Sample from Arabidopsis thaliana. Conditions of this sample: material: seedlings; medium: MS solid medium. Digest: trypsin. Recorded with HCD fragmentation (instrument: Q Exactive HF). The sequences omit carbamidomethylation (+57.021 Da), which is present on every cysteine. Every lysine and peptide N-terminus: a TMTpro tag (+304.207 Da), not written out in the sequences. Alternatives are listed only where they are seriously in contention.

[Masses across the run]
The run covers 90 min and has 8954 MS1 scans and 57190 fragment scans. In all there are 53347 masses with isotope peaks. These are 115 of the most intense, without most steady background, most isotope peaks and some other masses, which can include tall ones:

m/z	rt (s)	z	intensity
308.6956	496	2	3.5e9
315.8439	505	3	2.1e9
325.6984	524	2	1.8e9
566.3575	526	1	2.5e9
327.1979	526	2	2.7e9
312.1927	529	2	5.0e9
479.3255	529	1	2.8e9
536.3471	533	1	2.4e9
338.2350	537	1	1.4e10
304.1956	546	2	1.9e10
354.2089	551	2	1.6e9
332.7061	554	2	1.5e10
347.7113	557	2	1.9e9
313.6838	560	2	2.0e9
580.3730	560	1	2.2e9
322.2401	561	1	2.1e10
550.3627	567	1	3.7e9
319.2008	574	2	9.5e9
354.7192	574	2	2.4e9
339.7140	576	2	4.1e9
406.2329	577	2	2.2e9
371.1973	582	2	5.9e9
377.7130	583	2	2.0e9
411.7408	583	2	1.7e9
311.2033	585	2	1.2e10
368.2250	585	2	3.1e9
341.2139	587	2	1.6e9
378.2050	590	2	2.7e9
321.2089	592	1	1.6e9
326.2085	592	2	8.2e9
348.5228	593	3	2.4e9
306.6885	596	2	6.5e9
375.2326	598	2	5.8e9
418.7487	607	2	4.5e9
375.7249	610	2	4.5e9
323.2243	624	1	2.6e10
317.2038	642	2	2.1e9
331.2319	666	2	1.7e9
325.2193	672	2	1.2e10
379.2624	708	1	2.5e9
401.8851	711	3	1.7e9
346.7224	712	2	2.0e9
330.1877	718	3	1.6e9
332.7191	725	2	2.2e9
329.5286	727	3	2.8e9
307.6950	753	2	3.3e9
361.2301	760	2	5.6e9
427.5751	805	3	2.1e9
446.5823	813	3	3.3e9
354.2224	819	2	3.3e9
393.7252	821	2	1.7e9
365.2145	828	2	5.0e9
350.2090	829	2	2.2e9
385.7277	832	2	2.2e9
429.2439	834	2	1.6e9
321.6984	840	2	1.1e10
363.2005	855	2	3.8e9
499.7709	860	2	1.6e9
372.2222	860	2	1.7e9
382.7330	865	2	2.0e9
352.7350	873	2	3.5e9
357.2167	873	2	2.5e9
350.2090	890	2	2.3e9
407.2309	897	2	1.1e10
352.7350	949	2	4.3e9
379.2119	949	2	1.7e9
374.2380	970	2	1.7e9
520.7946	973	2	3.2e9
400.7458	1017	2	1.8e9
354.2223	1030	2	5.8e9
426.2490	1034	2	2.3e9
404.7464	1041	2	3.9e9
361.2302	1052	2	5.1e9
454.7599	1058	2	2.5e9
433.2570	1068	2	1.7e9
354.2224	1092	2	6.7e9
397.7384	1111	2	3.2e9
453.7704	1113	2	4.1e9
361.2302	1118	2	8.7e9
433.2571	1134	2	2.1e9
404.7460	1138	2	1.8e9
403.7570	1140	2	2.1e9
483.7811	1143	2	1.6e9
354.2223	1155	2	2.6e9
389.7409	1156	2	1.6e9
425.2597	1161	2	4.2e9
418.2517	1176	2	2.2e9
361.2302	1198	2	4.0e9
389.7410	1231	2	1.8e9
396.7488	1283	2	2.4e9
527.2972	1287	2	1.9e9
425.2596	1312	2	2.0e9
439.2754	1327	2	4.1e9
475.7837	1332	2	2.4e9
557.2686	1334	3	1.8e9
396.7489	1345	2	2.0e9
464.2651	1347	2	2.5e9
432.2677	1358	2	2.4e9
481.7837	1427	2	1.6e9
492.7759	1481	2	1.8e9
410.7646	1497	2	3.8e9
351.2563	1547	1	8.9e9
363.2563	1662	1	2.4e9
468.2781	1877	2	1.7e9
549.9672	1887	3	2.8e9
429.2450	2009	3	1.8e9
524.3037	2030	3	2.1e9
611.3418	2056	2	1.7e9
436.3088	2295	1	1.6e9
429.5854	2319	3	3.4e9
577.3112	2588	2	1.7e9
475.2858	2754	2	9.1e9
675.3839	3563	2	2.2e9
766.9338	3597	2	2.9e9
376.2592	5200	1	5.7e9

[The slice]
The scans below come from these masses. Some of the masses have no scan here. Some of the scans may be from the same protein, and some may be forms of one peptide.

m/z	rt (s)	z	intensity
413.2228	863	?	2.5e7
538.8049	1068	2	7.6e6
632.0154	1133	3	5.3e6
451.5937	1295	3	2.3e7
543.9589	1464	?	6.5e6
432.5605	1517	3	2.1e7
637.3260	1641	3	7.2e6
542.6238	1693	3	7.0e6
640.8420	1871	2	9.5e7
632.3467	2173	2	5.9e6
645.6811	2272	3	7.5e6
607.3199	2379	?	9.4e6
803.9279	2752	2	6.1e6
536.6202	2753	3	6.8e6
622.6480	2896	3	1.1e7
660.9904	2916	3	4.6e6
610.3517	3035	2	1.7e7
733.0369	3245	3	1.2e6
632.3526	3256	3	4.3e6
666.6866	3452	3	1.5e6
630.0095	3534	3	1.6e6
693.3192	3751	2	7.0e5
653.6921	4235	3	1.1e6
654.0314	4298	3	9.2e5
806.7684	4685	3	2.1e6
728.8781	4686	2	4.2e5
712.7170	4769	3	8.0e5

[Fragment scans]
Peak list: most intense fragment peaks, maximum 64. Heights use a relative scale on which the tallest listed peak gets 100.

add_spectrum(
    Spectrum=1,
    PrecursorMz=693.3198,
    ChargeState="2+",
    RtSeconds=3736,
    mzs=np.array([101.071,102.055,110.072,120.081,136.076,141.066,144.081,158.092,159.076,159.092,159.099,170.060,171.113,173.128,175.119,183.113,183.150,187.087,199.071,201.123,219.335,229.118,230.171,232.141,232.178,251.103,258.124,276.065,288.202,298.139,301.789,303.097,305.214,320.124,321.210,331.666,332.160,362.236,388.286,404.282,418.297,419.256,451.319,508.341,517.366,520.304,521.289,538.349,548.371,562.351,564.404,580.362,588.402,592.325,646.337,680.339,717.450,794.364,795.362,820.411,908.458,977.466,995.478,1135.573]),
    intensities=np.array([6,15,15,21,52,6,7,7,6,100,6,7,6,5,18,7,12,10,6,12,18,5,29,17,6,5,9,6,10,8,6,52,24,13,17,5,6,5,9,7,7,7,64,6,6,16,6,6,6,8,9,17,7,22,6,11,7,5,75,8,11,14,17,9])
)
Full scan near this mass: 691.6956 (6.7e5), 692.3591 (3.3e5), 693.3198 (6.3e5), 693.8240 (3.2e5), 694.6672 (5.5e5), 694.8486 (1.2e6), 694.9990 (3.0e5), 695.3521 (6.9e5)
Peptide call: GGTCDISAWD
Probability: 99%
Ion assignments: 159.09 (immonium W), 305.21 (cleaved tag), 320.12 (y2+), 362.24 (b1+), 419.26 (b2+), 520.30 (b3+), 680.34 (b4+), 795.36 (b5+), 977.47 (b7-H2O+), 995.48 (b7+)

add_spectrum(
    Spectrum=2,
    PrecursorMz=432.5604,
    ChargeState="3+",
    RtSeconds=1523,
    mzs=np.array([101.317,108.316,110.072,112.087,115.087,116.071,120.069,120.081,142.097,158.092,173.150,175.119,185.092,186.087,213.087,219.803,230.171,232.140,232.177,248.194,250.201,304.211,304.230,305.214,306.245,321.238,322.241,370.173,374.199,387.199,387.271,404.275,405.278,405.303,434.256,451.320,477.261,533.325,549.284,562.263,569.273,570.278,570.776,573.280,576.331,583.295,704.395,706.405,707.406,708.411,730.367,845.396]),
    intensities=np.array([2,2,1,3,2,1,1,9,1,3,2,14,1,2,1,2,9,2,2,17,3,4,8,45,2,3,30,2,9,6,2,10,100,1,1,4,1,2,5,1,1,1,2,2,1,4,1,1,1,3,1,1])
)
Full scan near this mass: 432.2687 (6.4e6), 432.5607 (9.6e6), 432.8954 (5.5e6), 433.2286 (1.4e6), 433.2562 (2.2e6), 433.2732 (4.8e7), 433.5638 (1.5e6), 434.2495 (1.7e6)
Peptide call: EDFGRPDR
Probability: 60%
Ion assignments: 112.09 (immonium R-NH3), 120.08 (immonium F), 158.09 (y1-NH3+), 175.12 (y1+), 305.21 (cleaved tag), 370.17 (y3-NH3+), 374.20 (y6++), 387.20 (y3+), 434.26 (b1+), 549.28 (b2+), 583.30 (y5-NH3+), 730.37 (y6-NH3+), 845.40 (y7-NH3+)

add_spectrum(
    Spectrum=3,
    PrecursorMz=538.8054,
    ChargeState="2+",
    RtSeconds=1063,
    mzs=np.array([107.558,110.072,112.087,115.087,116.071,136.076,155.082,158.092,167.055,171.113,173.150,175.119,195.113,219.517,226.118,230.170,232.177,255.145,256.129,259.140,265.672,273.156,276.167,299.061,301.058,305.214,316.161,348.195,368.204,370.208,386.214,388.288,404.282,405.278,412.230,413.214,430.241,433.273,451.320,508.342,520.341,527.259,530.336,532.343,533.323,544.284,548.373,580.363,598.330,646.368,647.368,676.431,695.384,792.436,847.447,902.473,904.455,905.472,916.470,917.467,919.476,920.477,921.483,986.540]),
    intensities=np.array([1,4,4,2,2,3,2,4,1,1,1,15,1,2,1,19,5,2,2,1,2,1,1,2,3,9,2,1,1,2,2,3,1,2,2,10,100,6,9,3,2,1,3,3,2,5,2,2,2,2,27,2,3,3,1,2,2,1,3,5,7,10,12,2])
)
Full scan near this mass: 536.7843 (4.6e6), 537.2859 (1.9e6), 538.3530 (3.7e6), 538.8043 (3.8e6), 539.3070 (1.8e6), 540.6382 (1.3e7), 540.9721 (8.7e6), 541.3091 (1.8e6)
Peptide call: QVDPGTR
Probability: 60%
Ion assignments: 112.09 (immonium R-NH3), 155.08 (internal PG), 158.09 (y1-NH3+), 175.12 (y1+), 256.13 (internal PGT), 259.14 (y2-NH3+), 276.17 (y2+), 305.21 (cleaved tag), 316.16 (y3-NH3+), 405.28 (a1+), 412.23 (y4-H2O+), 413.21 (y4-NH3+), 430.24 (y4+), 433.27 (b1+), 527.26 (y5-H2O+), 532.34 (b2+), 647.37 (b3+)

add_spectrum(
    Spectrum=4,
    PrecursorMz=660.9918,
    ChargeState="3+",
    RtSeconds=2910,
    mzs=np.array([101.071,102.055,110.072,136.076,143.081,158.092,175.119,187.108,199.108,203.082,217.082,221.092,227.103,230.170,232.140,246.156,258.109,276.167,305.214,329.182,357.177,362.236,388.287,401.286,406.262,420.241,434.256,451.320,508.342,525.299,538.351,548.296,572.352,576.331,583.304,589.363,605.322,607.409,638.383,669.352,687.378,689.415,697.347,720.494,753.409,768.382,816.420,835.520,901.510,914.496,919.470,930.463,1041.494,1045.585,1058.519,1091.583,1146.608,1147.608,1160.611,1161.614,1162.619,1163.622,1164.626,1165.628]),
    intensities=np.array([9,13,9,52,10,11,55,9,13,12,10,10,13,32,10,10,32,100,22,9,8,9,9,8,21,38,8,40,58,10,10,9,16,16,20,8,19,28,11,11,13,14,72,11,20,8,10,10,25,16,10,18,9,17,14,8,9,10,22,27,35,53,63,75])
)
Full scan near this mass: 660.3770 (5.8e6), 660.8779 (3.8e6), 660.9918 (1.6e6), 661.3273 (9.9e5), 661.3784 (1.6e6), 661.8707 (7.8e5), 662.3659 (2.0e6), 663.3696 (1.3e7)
Peptide call: DYNPEQNEDNVLAR
Probability: 99%
Ion assignments: 101.07 (immonium Q), 102.06 (immonium E), 136.08 (immonium Y), 158.09 (y1-NH3+), 175.12 (y1+), 246.16 (y2+), 305.21 (cleaved tag), 420.24 (b1+), 572.35 (y5+), 583.30 (b2+), 669.35 (a3+), 687.38 (y6+), 697.35 (b3+), 816.42 (y7+), 930.46 (y8+), 1041.49 (y9-NH3+), 1058.52 (y9+)
Probably co-isolated: DGVILGADTR/2 at m/z 660.88, with 276.17 (y2+), 576.33 (b3+), 689.42 (b4+), 901.51 (y9+), 1045.59 (b8+)

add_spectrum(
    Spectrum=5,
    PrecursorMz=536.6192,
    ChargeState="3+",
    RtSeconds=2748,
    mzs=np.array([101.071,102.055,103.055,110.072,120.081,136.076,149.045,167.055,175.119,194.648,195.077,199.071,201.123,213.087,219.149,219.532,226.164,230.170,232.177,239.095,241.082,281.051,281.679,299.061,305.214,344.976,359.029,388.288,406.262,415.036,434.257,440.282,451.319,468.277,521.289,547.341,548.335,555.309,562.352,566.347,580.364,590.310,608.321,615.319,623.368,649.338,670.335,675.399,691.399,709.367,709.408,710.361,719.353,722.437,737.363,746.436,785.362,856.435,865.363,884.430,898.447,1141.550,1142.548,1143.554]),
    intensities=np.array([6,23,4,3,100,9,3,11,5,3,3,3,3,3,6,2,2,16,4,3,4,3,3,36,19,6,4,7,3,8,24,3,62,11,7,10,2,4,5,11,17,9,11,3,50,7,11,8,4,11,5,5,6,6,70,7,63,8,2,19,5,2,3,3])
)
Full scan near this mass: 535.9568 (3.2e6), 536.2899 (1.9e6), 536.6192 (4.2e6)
Peptide call: YSDDIEEK isolated at M+1
Probability: 99%
Ion assignments: 102.06 (immonium E), 136.08 (immonium Y), 226.16 (y1++), 281.68 (y2-H2O++), 305.21 (cleaved tag), 440.28 (a1+), 451.32 (y1+), 468.28 (b1+), 555.31 (b2+), 562.35 (y2-H2O+), 580.36 (y2+), 670.34 (b3+), 691.40 (y3-H2O+), 709.41 (y3+), 785.36 (b4+), 898.45 (b5+)

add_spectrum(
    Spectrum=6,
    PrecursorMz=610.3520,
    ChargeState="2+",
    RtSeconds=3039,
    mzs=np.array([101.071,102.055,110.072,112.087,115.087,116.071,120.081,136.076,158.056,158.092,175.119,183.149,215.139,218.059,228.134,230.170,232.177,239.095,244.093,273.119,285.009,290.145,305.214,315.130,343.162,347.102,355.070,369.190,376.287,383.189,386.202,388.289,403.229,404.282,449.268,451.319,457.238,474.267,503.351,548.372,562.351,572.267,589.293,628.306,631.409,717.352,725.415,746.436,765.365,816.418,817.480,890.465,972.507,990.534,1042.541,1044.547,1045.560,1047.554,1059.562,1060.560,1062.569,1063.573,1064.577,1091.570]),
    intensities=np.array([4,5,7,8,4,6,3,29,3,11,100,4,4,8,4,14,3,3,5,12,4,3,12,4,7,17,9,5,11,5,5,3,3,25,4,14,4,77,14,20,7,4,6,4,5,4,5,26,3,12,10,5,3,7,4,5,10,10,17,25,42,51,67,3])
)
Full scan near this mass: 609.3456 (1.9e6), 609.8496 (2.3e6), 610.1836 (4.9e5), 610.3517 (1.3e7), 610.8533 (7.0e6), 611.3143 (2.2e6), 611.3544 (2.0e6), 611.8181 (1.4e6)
Peptide call: VVQDALDR
Probability: 99%
Ion assignments: 101.07 (immonium Q), 112.09 (immonium R-NH3), 158.09 (y1-NH3+), 175.12 (y1+), 228.13 (internal VQ), 244.09 (internal QD), 273.12 (y2-NH3+), 290.15 (y2+), 305.21 (cleaved tag), 315.13 (internal QDA), 343.16 (internal VQD), 376.29 (a1+), 386.20 (y3-NH3+), 403.23 (y3+), 404.28 (b1+), 457.24 (y4-NH3+), 474.27 (y4+), 503.35 (b2+), 572.27 (y5-NH3+), 589.29 (y5+), 631.41 (b3+), 717.35 (y6+), 746.44 (b4+), 816.42 (y7+), 817.48 (b5+)

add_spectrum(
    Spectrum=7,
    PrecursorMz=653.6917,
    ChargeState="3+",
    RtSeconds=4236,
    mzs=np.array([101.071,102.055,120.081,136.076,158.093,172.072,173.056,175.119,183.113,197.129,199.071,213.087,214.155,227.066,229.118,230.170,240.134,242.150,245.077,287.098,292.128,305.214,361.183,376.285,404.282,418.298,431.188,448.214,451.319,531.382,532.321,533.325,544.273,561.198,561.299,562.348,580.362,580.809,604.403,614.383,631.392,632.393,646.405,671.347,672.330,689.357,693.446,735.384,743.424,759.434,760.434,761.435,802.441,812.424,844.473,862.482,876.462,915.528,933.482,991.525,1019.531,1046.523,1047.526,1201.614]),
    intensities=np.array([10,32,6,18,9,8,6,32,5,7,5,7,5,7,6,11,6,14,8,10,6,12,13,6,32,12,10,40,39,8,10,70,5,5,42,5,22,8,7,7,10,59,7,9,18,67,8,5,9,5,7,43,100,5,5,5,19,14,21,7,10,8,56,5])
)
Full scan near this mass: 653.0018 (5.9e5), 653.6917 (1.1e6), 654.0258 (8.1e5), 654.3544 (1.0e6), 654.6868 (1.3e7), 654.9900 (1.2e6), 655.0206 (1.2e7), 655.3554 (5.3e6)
Peptide call: IIDDTEQM[+15.9949]LEK
Probability: 99%
Ion assignments: 101.07 (immonium Q), 102.06 (immonium E), 305.21 (cleaved tag), 418.30 (b1+), 451.32 (y1+), 531.38 (b2+), 562.35 (y2-H2O+), 580.36 (y2+), 646.41 (b3+), 693.45 (y3+), 743.42 (b4-H2O+), 761.44 (b4+), 844.47 (b5-H2O+), 862.48 (b5+), 991.53 (b6+)
Probably co-isolated: VEVEDGNILQISGER/3 at m/z 654.69, with 175.12 (y1+), 361.18 (y3+), 448.21 (y4+), 533.33 (b2+), 561.30 (y5+), 632.39 (b3+), 689.36 (y6+), 802.44 (y7+), 876.46 (b5+), 915.53 (y8+), 933.48 (b6+), 1047.53 (b7+), 1201.61 (y11+)

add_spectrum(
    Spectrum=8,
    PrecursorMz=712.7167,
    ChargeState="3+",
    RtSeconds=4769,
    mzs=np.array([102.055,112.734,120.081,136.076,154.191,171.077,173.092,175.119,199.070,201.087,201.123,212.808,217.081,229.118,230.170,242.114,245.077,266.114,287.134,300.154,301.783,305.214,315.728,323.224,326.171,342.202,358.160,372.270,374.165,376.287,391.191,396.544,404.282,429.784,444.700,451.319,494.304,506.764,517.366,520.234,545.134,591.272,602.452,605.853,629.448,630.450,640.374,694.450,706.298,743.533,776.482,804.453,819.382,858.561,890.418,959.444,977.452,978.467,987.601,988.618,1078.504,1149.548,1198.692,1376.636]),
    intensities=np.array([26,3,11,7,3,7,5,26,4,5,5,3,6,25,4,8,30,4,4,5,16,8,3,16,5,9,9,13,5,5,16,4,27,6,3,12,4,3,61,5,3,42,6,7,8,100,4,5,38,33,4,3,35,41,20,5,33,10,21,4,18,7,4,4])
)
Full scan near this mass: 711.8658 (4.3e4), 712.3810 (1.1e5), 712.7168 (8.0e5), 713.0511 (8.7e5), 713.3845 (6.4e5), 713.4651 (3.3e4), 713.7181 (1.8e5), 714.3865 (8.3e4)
Peptide call: VLLLDEATSALDAESER
Probability: 99%
Ion assignments: 102.06 (immonium E), 173.09 (internal AT), 175.12 (y1+), 199.07 (internal ES-H2O), 201.09 (internal EA), 201.12 (internal LD-CO), 217.08 (internal ES), 229.12 (internal LD), 245.08 (internal DE), 287.13 (y2-NH3+), 300.15 (internal ALD), 305.21 (cleaved tag), 342.20 (internal LLD), 358.16 (internal LDE), 374.17 (y3-NH3+), 376.29 (a1+), 391.19 (y3+), 404.28 (b1+), 517.37 (b2+), 520.23 (y4+), 591.27 (y5+), 602.45 (a3+), 630.45 (b3+), 706.30 (y6+), 743.53 (b4+), 819.38 (y7+), 858.56 (b5+), 890.42 (y8+), 959.44 (y9-H2O+), 977.45 (y9+), 987.60 (b6+), 1078.50 (y10+)

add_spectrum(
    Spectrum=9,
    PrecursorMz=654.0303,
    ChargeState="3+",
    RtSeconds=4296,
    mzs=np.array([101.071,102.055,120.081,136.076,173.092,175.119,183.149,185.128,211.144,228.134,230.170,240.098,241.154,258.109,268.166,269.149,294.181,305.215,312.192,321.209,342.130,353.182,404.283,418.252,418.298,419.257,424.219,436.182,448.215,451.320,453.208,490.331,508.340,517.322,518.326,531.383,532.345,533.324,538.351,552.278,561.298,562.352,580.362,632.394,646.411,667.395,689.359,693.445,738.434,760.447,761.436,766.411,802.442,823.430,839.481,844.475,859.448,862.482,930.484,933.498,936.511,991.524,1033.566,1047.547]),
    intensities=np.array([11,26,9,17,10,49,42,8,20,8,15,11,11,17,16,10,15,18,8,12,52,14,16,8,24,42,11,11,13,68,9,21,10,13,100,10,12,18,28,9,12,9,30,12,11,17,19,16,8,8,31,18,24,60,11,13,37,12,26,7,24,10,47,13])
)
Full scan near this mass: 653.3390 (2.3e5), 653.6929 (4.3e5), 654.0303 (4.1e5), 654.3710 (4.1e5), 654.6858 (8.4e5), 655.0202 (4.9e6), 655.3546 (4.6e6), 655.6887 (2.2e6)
Peptide call: IIDDTEQM[+15.9949]LEK isolated at M+1
Probability: 99%
Ion assignments: 101.07 (immonium Q), 102.06 (immonium E), 305.22 (cleaved tag), 418.30 (b1+), 451.32 (y1+), 531.38 (b2+), 562.35 (y2-H2O+), 580.36 (y2+), 646.41 (b3+), 693.45 (y3+), 761.44 (b4+), 844.48 (b5-H2O+), 862.48 (b5+), 991.52 (b6+)

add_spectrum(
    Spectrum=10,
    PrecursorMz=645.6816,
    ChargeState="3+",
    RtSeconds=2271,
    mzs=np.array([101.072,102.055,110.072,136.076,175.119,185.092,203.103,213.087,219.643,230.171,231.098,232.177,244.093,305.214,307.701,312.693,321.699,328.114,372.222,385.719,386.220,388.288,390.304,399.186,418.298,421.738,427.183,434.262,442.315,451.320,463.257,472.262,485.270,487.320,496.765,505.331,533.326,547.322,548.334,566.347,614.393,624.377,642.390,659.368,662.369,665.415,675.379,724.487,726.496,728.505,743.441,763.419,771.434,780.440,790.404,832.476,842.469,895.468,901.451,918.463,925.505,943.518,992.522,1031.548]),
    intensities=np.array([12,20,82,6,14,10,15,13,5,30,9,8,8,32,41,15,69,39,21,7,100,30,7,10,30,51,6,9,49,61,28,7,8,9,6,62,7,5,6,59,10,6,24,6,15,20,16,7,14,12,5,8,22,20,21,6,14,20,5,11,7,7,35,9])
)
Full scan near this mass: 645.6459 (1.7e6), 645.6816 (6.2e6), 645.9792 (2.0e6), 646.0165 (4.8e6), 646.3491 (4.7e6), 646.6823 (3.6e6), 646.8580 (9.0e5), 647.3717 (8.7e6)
Peptide call: LSHEATPDDVDK
Probability: 99%
Ion assignments: 102.06 (immonium E), 110.07 (immonium H), 185.09 (internal PD-CO), 213.09 (internal PD), 305.21 (cleaved tag), 312.69 (b3-H2O++), 321.70 (b3++), 328.11 (internal PDD), 386.22 (b4++), 390.30 (a1+), 399.19 (internal EATP), 418.30 (b1+), 421.74 (b5++), 427.18 (internal PDDV), 451.32 (y1+), 463.26 (b6-H2O++), 472.26 (b6++), 487.32 (b2-H2O+), 496.77 (y6++), 505.33 (b2+), 548.33 (y2-H2O+), 566.35 (y2+), 614.39 (a3+), 624.38 (b3-H2O+), 642.39 (b3+), 665.42 (y3+), 743.44 (a4+), 763.42 (y4-NH3+), 771.43 (b4+), 780.44 (y4+), 842.47 (b5+), 895.47 (y5+), 925.51 (b6-H2O+), 943.52 (b6+), 992.52 (y6+)

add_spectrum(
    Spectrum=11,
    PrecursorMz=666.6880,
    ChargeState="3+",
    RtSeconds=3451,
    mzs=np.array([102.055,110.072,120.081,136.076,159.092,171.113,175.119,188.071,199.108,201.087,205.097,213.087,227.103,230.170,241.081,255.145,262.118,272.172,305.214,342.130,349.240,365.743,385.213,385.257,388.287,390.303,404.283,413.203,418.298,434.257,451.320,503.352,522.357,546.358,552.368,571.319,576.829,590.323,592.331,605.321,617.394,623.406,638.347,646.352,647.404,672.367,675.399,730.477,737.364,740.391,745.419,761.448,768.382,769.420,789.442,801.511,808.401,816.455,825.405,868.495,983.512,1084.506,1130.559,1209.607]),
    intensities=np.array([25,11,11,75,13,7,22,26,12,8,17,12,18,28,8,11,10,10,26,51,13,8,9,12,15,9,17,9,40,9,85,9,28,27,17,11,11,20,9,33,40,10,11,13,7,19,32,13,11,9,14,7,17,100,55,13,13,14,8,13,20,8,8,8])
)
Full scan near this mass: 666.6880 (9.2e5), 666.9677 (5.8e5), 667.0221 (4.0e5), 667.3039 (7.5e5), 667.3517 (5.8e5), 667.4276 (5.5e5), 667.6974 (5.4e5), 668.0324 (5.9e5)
Peptide call: LQENPEDVPTGELPR
Probability: 99%
Ion assignments: 102.06 (immonium E), 175.12 (y1+), 255.15 (y2-NH3+), 272.17 (y2+), 305.21 (cleaved tag), 342.13 (internal PED), 385.21 (y7++), 385.26 (y3+), 390.30 (a1+), 413.20 (internal DVPT), 418.30 (b1+), 546.36 (b2+), 571.32 (y5+), 647.40 (a3+), 672.37 (y6+), 675.40 (b3+), 761.45 (a4+), 769.42 (y7+), 789.44 (b4+), 868.50 (y8+), 983.51 (y9+), 1130.56 (b7+), 1209.61 (y11+)
Probably co-isolated: VVNIAAEEDQTAK/3 at m/z 666.04, with 451.32 (y1+), 503.35 (b2+), 522.36 (y2+), 617.39 (b3+), 623.41 (y3+), 730.48 (b4+), 801.51 (b5+)

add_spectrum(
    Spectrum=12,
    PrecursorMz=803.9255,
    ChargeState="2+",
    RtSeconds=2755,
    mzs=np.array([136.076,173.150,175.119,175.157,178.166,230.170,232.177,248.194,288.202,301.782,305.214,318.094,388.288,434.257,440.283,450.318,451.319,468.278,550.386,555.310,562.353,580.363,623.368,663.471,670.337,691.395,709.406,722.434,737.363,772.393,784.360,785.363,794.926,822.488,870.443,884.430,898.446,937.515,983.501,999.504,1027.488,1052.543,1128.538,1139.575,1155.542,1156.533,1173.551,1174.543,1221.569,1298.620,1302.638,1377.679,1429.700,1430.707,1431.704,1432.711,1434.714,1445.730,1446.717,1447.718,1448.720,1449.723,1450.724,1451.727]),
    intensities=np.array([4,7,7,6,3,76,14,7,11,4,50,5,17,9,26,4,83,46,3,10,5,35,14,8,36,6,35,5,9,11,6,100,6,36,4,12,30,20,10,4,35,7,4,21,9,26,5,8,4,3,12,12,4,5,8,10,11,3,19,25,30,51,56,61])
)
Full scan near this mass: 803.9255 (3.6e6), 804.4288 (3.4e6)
Peptide call: YSDDIEEK
Probability: 99%
Ion assignments: 136.08 (immonium Y), 305.21 (cleaved tag), 318.09 (internal SDD), 440.28 (a1+), 451.32 (y1+), 468.28 (b1+), 555.31 (b2+), 562.35 (y2-H2O+), 580.36 (y2+), 670.34 (b3+), 691.40 (y3-H2O+), 709.41 (y3+), 785.36 (b4+), 794.93 (prec-H2O++), 822.49 (y4+), 898.45 (b5+), 937.52 (y5+), 1027.49 (b6+), 1052.54 (y6+), 1128.54 (a7+), 1139.58 (y7+), 1156.53 (b7+)

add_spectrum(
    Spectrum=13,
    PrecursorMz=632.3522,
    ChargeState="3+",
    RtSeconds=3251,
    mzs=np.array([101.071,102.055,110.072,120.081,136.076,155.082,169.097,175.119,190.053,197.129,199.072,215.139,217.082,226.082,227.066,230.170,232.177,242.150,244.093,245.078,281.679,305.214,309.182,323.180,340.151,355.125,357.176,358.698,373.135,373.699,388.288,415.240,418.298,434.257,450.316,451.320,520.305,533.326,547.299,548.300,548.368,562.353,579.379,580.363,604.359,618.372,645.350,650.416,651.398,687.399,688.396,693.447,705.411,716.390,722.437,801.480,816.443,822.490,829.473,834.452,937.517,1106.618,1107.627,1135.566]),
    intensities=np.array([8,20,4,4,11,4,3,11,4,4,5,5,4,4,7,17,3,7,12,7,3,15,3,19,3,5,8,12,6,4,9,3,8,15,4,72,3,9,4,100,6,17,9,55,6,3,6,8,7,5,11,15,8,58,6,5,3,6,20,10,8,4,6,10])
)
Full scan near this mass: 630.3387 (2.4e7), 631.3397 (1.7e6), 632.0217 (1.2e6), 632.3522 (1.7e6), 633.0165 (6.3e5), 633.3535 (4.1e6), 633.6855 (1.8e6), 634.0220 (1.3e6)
Peptide call: ENPALQDEIEK isolated at M+1
Probability: 99%
Ion assignments: 101.07 (immonium Q), 102.06 (immonium E), 169.10 (internal PA), 217.08 (internal DE-CO), 227.07 (internal DE-H2O), 242.15 (internal LQ), 244.09 (internal QD), 245.08 (internal DE), 281.68 (y2-H2O++), 305.21 (cleaved tag), 355.13 (internal QDE-H2O), 357.18 (internal LQD), 373.14 (internal QDE), 434.26 (b1+), 451.32 (y1+), 520.31 (a2+), 548.30 (b2+), 562.35 (y2-H2O+), 580.36 (y2+), 645.35 (b3+), 688.40 (a4+), 693.45 (y3+), 716.39 (b4+), 801.48 (a5+), 822.49 (y4+), 829.47 (b5+), 937.52 (y5+)

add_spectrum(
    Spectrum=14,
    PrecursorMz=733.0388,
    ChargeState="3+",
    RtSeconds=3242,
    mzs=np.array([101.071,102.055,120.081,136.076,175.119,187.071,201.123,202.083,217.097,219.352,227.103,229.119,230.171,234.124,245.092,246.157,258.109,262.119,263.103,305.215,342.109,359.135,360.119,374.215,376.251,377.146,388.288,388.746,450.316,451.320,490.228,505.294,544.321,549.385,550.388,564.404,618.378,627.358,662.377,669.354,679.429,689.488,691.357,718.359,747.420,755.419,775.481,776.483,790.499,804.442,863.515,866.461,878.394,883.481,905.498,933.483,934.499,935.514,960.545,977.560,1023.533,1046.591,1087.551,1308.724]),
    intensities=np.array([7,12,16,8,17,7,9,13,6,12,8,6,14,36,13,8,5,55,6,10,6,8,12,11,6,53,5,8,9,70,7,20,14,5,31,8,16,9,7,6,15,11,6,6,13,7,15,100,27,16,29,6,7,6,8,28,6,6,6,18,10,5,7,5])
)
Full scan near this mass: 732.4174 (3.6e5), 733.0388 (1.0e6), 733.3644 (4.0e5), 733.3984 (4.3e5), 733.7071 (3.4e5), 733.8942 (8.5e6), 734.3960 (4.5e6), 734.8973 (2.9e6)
Peptide call: AEIEGEIGM[+15.9949]QQM[+15.9949]GLQAR
Probability: 99%
Ion assignments: 101.07 (immonium Q), 102.06 (immonium E), 175.12 (y1+), 246.16 (y2+), 305.22 (cleaved tag), 374.22 (y3+), 376.25 (b1+), 505.29 (b2+), 544.32 (y5+), 618.38 (b3+), 627.36 (y6-CH4SO+), 691.36 (y6+), 747.42 (b4+), 755.42 (y7-CH4SO+), 804.44 (b5+), 933.48 (b6+)

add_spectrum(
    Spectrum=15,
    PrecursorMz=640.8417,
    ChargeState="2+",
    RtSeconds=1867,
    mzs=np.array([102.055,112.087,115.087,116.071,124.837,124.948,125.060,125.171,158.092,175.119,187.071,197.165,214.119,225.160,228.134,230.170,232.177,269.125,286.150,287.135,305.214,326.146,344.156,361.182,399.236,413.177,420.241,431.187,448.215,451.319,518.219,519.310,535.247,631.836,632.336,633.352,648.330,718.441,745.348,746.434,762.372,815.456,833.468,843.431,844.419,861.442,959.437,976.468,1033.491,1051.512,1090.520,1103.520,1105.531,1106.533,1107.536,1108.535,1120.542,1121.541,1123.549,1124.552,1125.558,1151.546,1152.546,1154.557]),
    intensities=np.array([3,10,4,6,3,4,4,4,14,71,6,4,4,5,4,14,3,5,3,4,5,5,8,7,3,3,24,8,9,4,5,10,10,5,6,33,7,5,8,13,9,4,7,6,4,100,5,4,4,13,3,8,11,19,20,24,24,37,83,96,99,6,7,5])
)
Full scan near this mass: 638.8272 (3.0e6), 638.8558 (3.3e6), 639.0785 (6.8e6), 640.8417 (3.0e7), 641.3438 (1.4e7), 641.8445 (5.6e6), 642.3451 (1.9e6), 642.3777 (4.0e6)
Peptide call: DVNLSSGER
Probability: 99%
Ion assignments: 102.06 (immonium E), 112.09 (immonium R-NH3), 158.09 (y1-NH3+), 175.12 (y1+), 286.15 (y2-H2O+), 287.14 (y2-NH3+), 305.21 (cleaved tag), 344.16 (y3-NH3+), 361.18 (y3+), 420.24 (b1+), 431.19 (y4-NH3+), 448.22 (y4+), 518.22 (y5-NH3+), 519.31 (b2+), 535.25 (y5+), 631.84 (prec-H2O++), 632.34 (prec-H2O++ isotope), 633.35 (b3+), 648.33 (y6+), 718.44 (a4+), 745.35 (y7-NH3+), 746.43 (b4+), 762.37 (y7+), 815.46 (b5-H2O+), 833.47 (b5+), 843.43 (y8-H2O+), 844.42 (y8-NH3+), 861.44 (y8+)

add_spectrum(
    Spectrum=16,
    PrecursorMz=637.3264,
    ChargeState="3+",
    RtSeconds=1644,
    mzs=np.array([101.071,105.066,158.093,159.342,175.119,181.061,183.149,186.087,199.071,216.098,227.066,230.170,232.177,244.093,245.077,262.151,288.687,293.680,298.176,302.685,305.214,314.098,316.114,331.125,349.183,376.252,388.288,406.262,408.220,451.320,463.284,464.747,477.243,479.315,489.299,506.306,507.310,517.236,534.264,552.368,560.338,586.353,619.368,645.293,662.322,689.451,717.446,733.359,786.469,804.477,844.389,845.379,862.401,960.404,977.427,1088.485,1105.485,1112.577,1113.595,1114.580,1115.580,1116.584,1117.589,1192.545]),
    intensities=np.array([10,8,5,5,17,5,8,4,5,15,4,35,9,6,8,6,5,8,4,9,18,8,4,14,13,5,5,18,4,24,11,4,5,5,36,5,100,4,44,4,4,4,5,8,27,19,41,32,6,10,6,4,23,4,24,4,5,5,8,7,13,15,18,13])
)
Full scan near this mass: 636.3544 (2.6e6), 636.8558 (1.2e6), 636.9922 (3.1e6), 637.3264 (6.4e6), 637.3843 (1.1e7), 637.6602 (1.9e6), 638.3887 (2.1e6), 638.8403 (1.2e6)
Peptide call: TTPISQDEAQGQSSR isolated at M+1
Probability: 99%
Ion assignments: 101.07 (immonium Q), 158.09 (y1-NH3+), 175.12 (y1+), 186.09 (internal QG), 216.10 (internal SQ), 227.07 (internal DE-H2O), 244.09 (internal QD), 245.08 (internal DE), 262.15 (y2+), 298.18 (internal PIS), 305.21 (cleaved tag), 316.11 (internal DEA), 331.13 (internal SQD), 349.18 (y3+), 406.26 (b1+), 477.24 (y4+), 479.32 (a2+), 489.30 (b2-H2O+), 507.31 (b2+), 517.24 (y5-NH3+), 534.26 (y5+), 586.35 (b3-H2O+), 645.29 (y6-NH3+), 662.32 (y6+), 689.45 (a4+), 717.45 (b4+), 733.36 (y7+), 786.47 (b5-H2O+), 804.48 (b5+), 844.39 (y8-H2O+), 845.38 (y8-NH3+), 862.40 (y8+), 960.40 (y9-NH3+), 977.43 (y9+), 1105.49 (y10+)

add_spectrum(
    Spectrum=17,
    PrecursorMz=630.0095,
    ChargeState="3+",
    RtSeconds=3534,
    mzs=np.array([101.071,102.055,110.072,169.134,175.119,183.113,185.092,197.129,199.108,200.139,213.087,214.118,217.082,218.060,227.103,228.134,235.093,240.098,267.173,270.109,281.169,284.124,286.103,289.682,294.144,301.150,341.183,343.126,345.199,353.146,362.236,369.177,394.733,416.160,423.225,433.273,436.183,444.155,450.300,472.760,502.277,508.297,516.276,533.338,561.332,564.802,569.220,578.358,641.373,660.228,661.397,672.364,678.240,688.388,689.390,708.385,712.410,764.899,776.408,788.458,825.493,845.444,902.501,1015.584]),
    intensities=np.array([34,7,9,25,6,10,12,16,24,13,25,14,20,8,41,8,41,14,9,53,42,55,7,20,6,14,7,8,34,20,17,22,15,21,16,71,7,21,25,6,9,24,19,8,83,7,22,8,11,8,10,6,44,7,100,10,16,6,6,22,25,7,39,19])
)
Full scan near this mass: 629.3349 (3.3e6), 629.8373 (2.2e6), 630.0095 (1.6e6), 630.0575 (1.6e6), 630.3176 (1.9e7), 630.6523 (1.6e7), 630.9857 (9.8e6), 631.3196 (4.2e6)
Peptide call: STSQHVSPITGEILN isolated at M+1
Probability: 55%
Ion assignments: 101.07 (immonium Q), 102.06 (immonium E), 110.07 (immonium H), 228.13 (y2-H2O+), 423.23 (b5++), 472.76 (b6++), 516.28 (b7++), 564.80 (b8++), 708.39 (b4+), 764.90 (b12++), 845.44 (b5+)

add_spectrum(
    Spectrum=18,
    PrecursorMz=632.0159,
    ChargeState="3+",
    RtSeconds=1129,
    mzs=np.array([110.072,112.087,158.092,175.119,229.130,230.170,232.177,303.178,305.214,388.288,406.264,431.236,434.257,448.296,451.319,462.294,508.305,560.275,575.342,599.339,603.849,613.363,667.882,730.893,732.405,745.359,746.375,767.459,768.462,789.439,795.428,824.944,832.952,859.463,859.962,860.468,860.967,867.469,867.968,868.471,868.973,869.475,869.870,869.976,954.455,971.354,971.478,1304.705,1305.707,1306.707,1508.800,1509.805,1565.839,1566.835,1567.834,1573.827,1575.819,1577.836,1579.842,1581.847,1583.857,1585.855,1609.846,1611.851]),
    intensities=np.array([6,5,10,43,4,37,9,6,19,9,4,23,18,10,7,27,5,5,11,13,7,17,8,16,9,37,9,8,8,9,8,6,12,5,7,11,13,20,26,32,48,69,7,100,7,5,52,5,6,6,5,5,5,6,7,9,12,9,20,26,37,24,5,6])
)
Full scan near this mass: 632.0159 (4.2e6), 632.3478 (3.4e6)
Peptide call: EGKPEGQENAAR
Probability: 99%
Ion assignments: 112.09 (immonium R-NH3), 158.09 (y1-NH3+), 175.12 (y1+), 229.13 (y2-NH3+), 305.21 (cleaved tag), 406.26 (a1+), 431.24 (y4+), 434.26 (b1+), 462.29 (b3++), 560.28 (y5+), 575.34 (b5++), 603.85 (b6++), 667.88 (b7++), 730.89 (y11++), 732.41 (b8++), 745.36 (y7+), 824.94 (b10++), 860.47 (b11++), 860.97 (b11++ isotope), 1577.84 (b9+)

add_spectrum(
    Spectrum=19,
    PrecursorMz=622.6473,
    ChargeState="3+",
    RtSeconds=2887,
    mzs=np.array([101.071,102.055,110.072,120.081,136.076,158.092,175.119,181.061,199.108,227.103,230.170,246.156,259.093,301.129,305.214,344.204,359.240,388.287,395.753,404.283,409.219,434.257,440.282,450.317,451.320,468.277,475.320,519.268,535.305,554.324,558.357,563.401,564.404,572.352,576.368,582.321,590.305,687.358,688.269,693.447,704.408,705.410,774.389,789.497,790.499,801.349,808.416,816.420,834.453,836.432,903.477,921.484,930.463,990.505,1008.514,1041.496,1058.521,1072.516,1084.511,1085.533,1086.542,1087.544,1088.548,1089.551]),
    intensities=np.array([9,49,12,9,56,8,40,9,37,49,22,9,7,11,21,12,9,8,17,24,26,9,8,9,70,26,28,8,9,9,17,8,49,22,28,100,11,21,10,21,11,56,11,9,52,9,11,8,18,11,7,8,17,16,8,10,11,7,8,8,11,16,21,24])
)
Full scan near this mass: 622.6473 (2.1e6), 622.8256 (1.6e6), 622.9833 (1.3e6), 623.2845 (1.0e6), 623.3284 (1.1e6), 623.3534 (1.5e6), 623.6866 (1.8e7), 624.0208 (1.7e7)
Relative to scan 4, this peptide measures about 115.03 Da lighter. Recurring here: scan 4's y1+, y2+, y5+, y7+, y8+ and y9+. Moved by the same mass: that scan's b2+ to 468.28 (b1+ here), b3+ to 582.32 (b2+ here).
Peptide call: YNPEQNEDNVLAR
Probability: 99%
Ion assignments: 101.07 (immonium Q), 102.06 (immonium E), 136.08 (immonium Y), 158.09 (y1-NH3+), 175.12 (y1+), 246.16 (y2+), 305.21 (cleaved tag), 359.24 (y3+), 440.28 (a1+), 468.28 (b1+), 554.32 (a2+), 572.35 (y5+), 582.32 (b2+), 808.42 (b4+), 816.42 (y7+), 930.46 (y8+), 1041.50 (y9-NH3+), 1058.52 (y9+)

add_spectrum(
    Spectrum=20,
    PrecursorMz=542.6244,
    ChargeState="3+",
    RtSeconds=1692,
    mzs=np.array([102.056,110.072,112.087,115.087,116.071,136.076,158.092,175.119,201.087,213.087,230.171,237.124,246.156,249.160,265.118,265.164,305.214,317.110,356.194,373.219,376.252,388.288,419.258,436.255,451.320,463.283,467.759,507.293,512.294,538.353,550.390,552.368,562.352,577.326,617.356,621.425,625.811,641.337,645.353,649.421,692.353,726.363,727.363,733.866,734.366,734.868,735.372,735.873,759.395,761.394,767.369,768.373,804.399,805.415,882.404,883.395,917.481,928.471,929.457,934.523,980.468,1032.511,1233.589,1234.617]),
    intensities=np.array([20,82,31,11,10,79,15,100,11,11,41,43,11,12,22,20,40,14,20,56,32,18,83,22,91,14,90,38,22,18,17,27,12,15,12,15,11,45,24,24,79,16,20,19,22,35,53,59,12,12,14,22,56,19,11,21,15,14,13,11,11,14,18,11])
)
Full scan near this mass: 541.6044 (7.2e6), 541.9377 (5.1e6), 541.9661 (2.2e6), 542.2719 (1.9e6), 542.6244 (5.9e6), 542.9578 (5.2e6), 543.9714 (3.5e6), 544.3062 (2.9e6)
Peptide call: ASNDLYERPTR
Probability: 99%
Ion assignments: 102.06 (immonium E), 112.09 (immonium R-NH3), 136.08 (immonium Y), 158.09 (y1-NH3+), 175.12 (y1+), 265.16 (y4++), 305.21 (cleaved tag), 317.11 (internal SND), 356.19 (y3-NH3+), 373.22 (y3+), 376.25 (b1+), 463.28 (b2+), 467.76 (y7++), 512.29 (y4-NH3+), 577.33 (b3+), 625.81 (y10++), 641.34 (y5-NH3+), 692.35 (b4+), 804.40 (y6-NH3+), 917.48 (y7-NH3+), 1032.51 (y8-NH3+), 1233.59 (y10-NH3+)

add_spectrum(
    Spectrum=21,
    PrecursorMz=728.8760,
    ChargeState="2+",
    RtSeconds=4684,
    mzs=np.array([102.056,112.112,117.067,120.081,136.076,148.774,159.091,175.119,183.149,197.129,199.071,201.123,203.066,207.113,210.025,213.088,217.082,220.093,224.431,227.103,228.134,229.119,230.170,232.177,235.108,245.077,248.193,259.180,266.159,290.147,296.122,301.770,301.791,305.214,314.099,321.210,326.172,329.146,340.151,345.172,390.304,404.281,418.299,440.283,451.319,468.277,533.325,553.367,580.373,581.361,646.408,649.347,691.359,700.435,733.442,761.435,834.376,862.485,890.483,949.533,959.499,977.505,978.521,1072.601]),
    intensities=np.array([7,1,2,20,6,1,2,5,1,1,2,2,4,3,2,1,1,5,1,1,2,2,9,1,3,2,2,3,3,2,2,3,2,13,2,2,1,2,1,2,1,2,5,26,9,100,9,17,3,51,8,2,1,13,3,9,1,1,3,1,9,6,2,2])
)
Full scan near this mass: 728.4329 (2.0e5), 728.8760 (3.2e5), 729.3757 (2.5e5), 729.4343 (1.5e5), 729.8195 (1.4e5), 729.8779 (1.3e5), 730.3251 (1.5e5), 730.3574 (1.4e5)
Peptide call: IDIDESLFSN
Probability: 99%
Ion assignments: 102.06 (immonium E), 120.08 (immonium F), 203.07 (y2-NH3+), 220.09 (y2+), 305.21 (cleaved tag), 390.30 (a1+), 418.30 (b1+), 533.33 (b2+), 646.41 (b3+), 733.44 (a4+), 761.44 (b4+), 862.49 (a5+), 890.48 (b5+), 959.50 (b6-H2O+), 977.51 (b6+)

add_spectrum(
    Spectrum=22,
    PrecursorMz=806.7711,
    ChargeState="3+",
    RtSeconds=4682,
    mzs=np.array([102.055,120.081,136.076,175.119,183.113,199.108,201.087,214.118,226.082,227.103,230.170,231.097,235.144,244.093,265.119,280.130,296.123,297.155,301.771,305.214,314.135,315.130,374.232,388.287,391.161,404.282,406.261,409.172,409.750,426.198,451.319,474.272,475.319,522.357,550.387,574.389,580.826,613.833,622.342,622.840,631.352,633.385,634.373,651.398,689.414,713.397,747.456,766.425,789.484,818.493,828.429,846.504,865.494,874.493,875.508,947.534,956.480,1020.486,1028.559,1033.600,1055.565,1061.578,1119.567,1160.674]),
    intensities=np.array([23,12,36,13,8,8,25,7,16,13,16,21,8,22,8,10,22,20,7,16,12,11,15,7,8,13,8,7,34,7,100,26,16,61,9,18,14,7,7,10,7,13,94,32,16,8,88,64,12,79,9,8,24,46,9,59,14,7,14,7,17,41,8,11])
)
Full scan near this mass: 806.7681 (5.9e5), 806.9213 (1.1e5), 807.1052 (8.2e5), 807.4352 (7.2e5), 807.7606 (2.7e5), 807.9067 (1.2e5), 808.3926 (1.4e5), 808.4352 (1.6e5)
Peptide call: TLDIAENVTEYVDEAK
Probability: 99%
Ion assignments: 102.06 (immonium E), 136.08 (immonium Y), 201.09 (internal AE), 214.12 (internal NV), 226.08 (internal EN-H2O), 231.10 (internal TE), 244.09 (internal EN), 305.21 (cleaved tag), 315.13 (internal AEN), 406.26 (b1+), 451.32 (y1+), 522.36 (y2+), 633.39 (y3-H2O+), 634.37 (b3+), 651.40 (y3+), 747.46 (b4+), 766.43 (y4+), 818.49 (b5+), 865.49 (y5+), 947.53 (b6+), 1028.56 (y6+), 1061.58 (b7+)

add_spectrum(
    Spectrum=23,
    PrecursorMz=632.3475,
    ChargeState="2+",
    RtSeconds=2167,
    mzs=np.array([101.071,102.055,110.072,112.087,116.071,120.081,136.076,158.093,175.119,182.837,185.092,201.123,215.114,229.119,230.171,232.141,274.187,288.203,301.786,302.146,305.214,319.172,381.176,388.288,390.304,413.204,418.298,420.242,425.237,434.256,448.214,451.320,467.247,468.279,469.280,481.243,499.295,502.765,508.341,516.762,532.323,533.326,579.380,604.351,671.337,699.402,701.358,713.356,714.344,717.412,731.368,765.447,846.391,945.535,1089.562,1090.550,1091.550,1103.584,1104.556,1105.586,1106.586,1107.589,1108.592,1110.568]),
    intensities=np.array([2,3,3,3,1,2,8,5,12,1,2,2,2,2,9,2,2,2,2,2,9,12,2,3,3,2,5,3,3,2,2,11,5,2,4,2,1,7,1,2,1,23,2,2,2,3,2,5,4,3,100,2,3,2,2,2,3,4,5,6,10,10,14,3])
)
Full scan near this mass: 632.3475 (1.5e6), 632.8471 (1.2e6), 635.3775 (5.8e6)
Peptide call: IDPSVESGR
Probability: 99%
Ion assignments: 102.06 (immonium E), 112.09 (immonium R-NH3), 158.09 (y1-NH3+), 175.12 (y1+), 185.09 (internal PS), 201.12 (internal VE-CO), 215.11 (y2-NH3+), 229.12 (internal VE), 232.14 (y2+), 302.15 (y3-NH3+), 305.21 (cleaved tag), 319.17 (y3+), 390.30 (a1+), 413.20 (internal PSVE), 418.30 (b1+), 448.21 (y4+), 533.33 (b2+), 699.40 (b4-H2O+), 713.36 (y7-H2O+), 714.34 (y7-NH3+), 717.41 (b4+), 731.37 (y7+), 846.39 (y8+)

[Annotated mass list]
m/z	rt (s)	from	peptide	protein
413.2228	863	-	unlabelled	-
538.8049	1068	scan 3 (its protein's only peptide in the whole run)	QVDPGTR (uncertain)	CBSX6, if the peptide is right (rests on one peptide)
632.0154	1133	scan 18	EGKPEGQENAAR	ARO2
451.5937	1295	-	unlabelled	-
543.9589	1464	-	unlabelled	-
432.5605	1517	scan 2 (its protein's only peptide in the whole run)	EDFGRPDR (uncertain)	NRPB2, if the peptide is right (rests on one peptide)
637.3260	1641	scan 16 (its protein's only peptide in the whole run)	TTPISQDEAQGQSSR isolated at M+1	NRPB2 (rests on one peptide)
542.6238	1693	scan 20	ASNDLYERPTR	ARO2
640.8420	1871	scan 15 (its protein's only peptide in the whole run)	DVNLSSGER	At3g16530 (or a close relative) (rests on one peptide)
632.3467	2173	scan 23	IDPSVESGR	ABCB4
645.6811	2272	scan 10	LSHEATPDDVDK	MCM5
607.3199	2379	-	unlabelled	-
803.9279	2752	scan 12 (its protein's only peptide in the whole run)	YSDDIEEK	Uncharacterized protein (A0A178VR20) (rests on one peptide)
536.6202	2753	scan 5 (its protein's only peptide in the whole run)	YSDDIEEK isolated at M+1	Uncharacterized protein (A0A178VR20) (rests on one peptide)
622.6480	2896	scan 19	YNPEQNEDNVLAR	psaB
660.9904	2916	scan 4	DYNPEQNEDNVLAR	psaB
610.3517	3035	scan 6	VVQDALDR	ABCB4 (or a close relative)
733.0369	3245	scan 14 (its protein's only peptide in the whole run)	AEIEGEIGM[+15.9949]QQM[+15.9949]GLQAR	RECA (rests on one peptide)
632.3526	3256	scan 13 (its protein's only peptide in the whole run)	ENPALQDEIEK isolated at M+1	RECA (rests on one peptide)
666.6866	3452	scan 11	LQENPEDVPTGELPR	MCM5
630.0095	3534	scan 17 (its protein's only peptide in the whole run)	STSQHVSPITGEILN isolated at M+1 (uncertain)	RPS16-1, if the peptide is right (rests on one peptide)
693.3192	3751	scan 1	GGTCDISAWD	psaB
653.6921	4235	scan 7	IIDDTEQM[+15.9949]LEK	ARO2
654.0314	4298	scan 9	IIDDTEQM[+15.9949]LEK isolated at M+1	ARO2
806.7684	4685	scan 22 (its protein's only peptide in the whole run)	TLDIAENVTEYVDEAK	At3g28290 (rests on one peptide)
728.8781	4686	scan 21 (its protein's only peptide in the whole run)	IDIDESLFSN	RPS31 (rests on one peptide)
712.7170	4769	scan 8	VLLLDEATSALDAESER	ABCB4 (or a close relative)

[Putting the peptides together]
- Scans 1, 4 and 19: 3 peptides of Photosystem I P700 chlorophyll a apoprotein A2 (psaB, P56767). These scans cover residues 397-410 and 565-574 of its 734 residues.
- Scans 6, 8 and 23: 3 peptides of ABC transporter B family member 4 (ABCB4, O80725). These scans cover residues 1025-1033 and 1202-1226 of its 1286 residues. 2 of the peptides could also come from a close relative.
- Scans 7, 9, 18 and 20: 3 peptides of Armadillo repeat only 2 (ARO2, Q9FKW5). These scans cover residues 53-63, 65-75 and 200-211 of its 651 residues.
- Scans 10 and 11: 2 peptides of DNA replication licensing factor MCM5 (MCM5, O80786). These scans cover residues 226-240 and 623-634 of its 727 residues.
- Scans 13 and 14: 2 peptides of DNA repair protein recA homolog 1, chloroplastic (RECA, Q39199). These scans cover residues 229-245 and 389-399 of its 439 residues.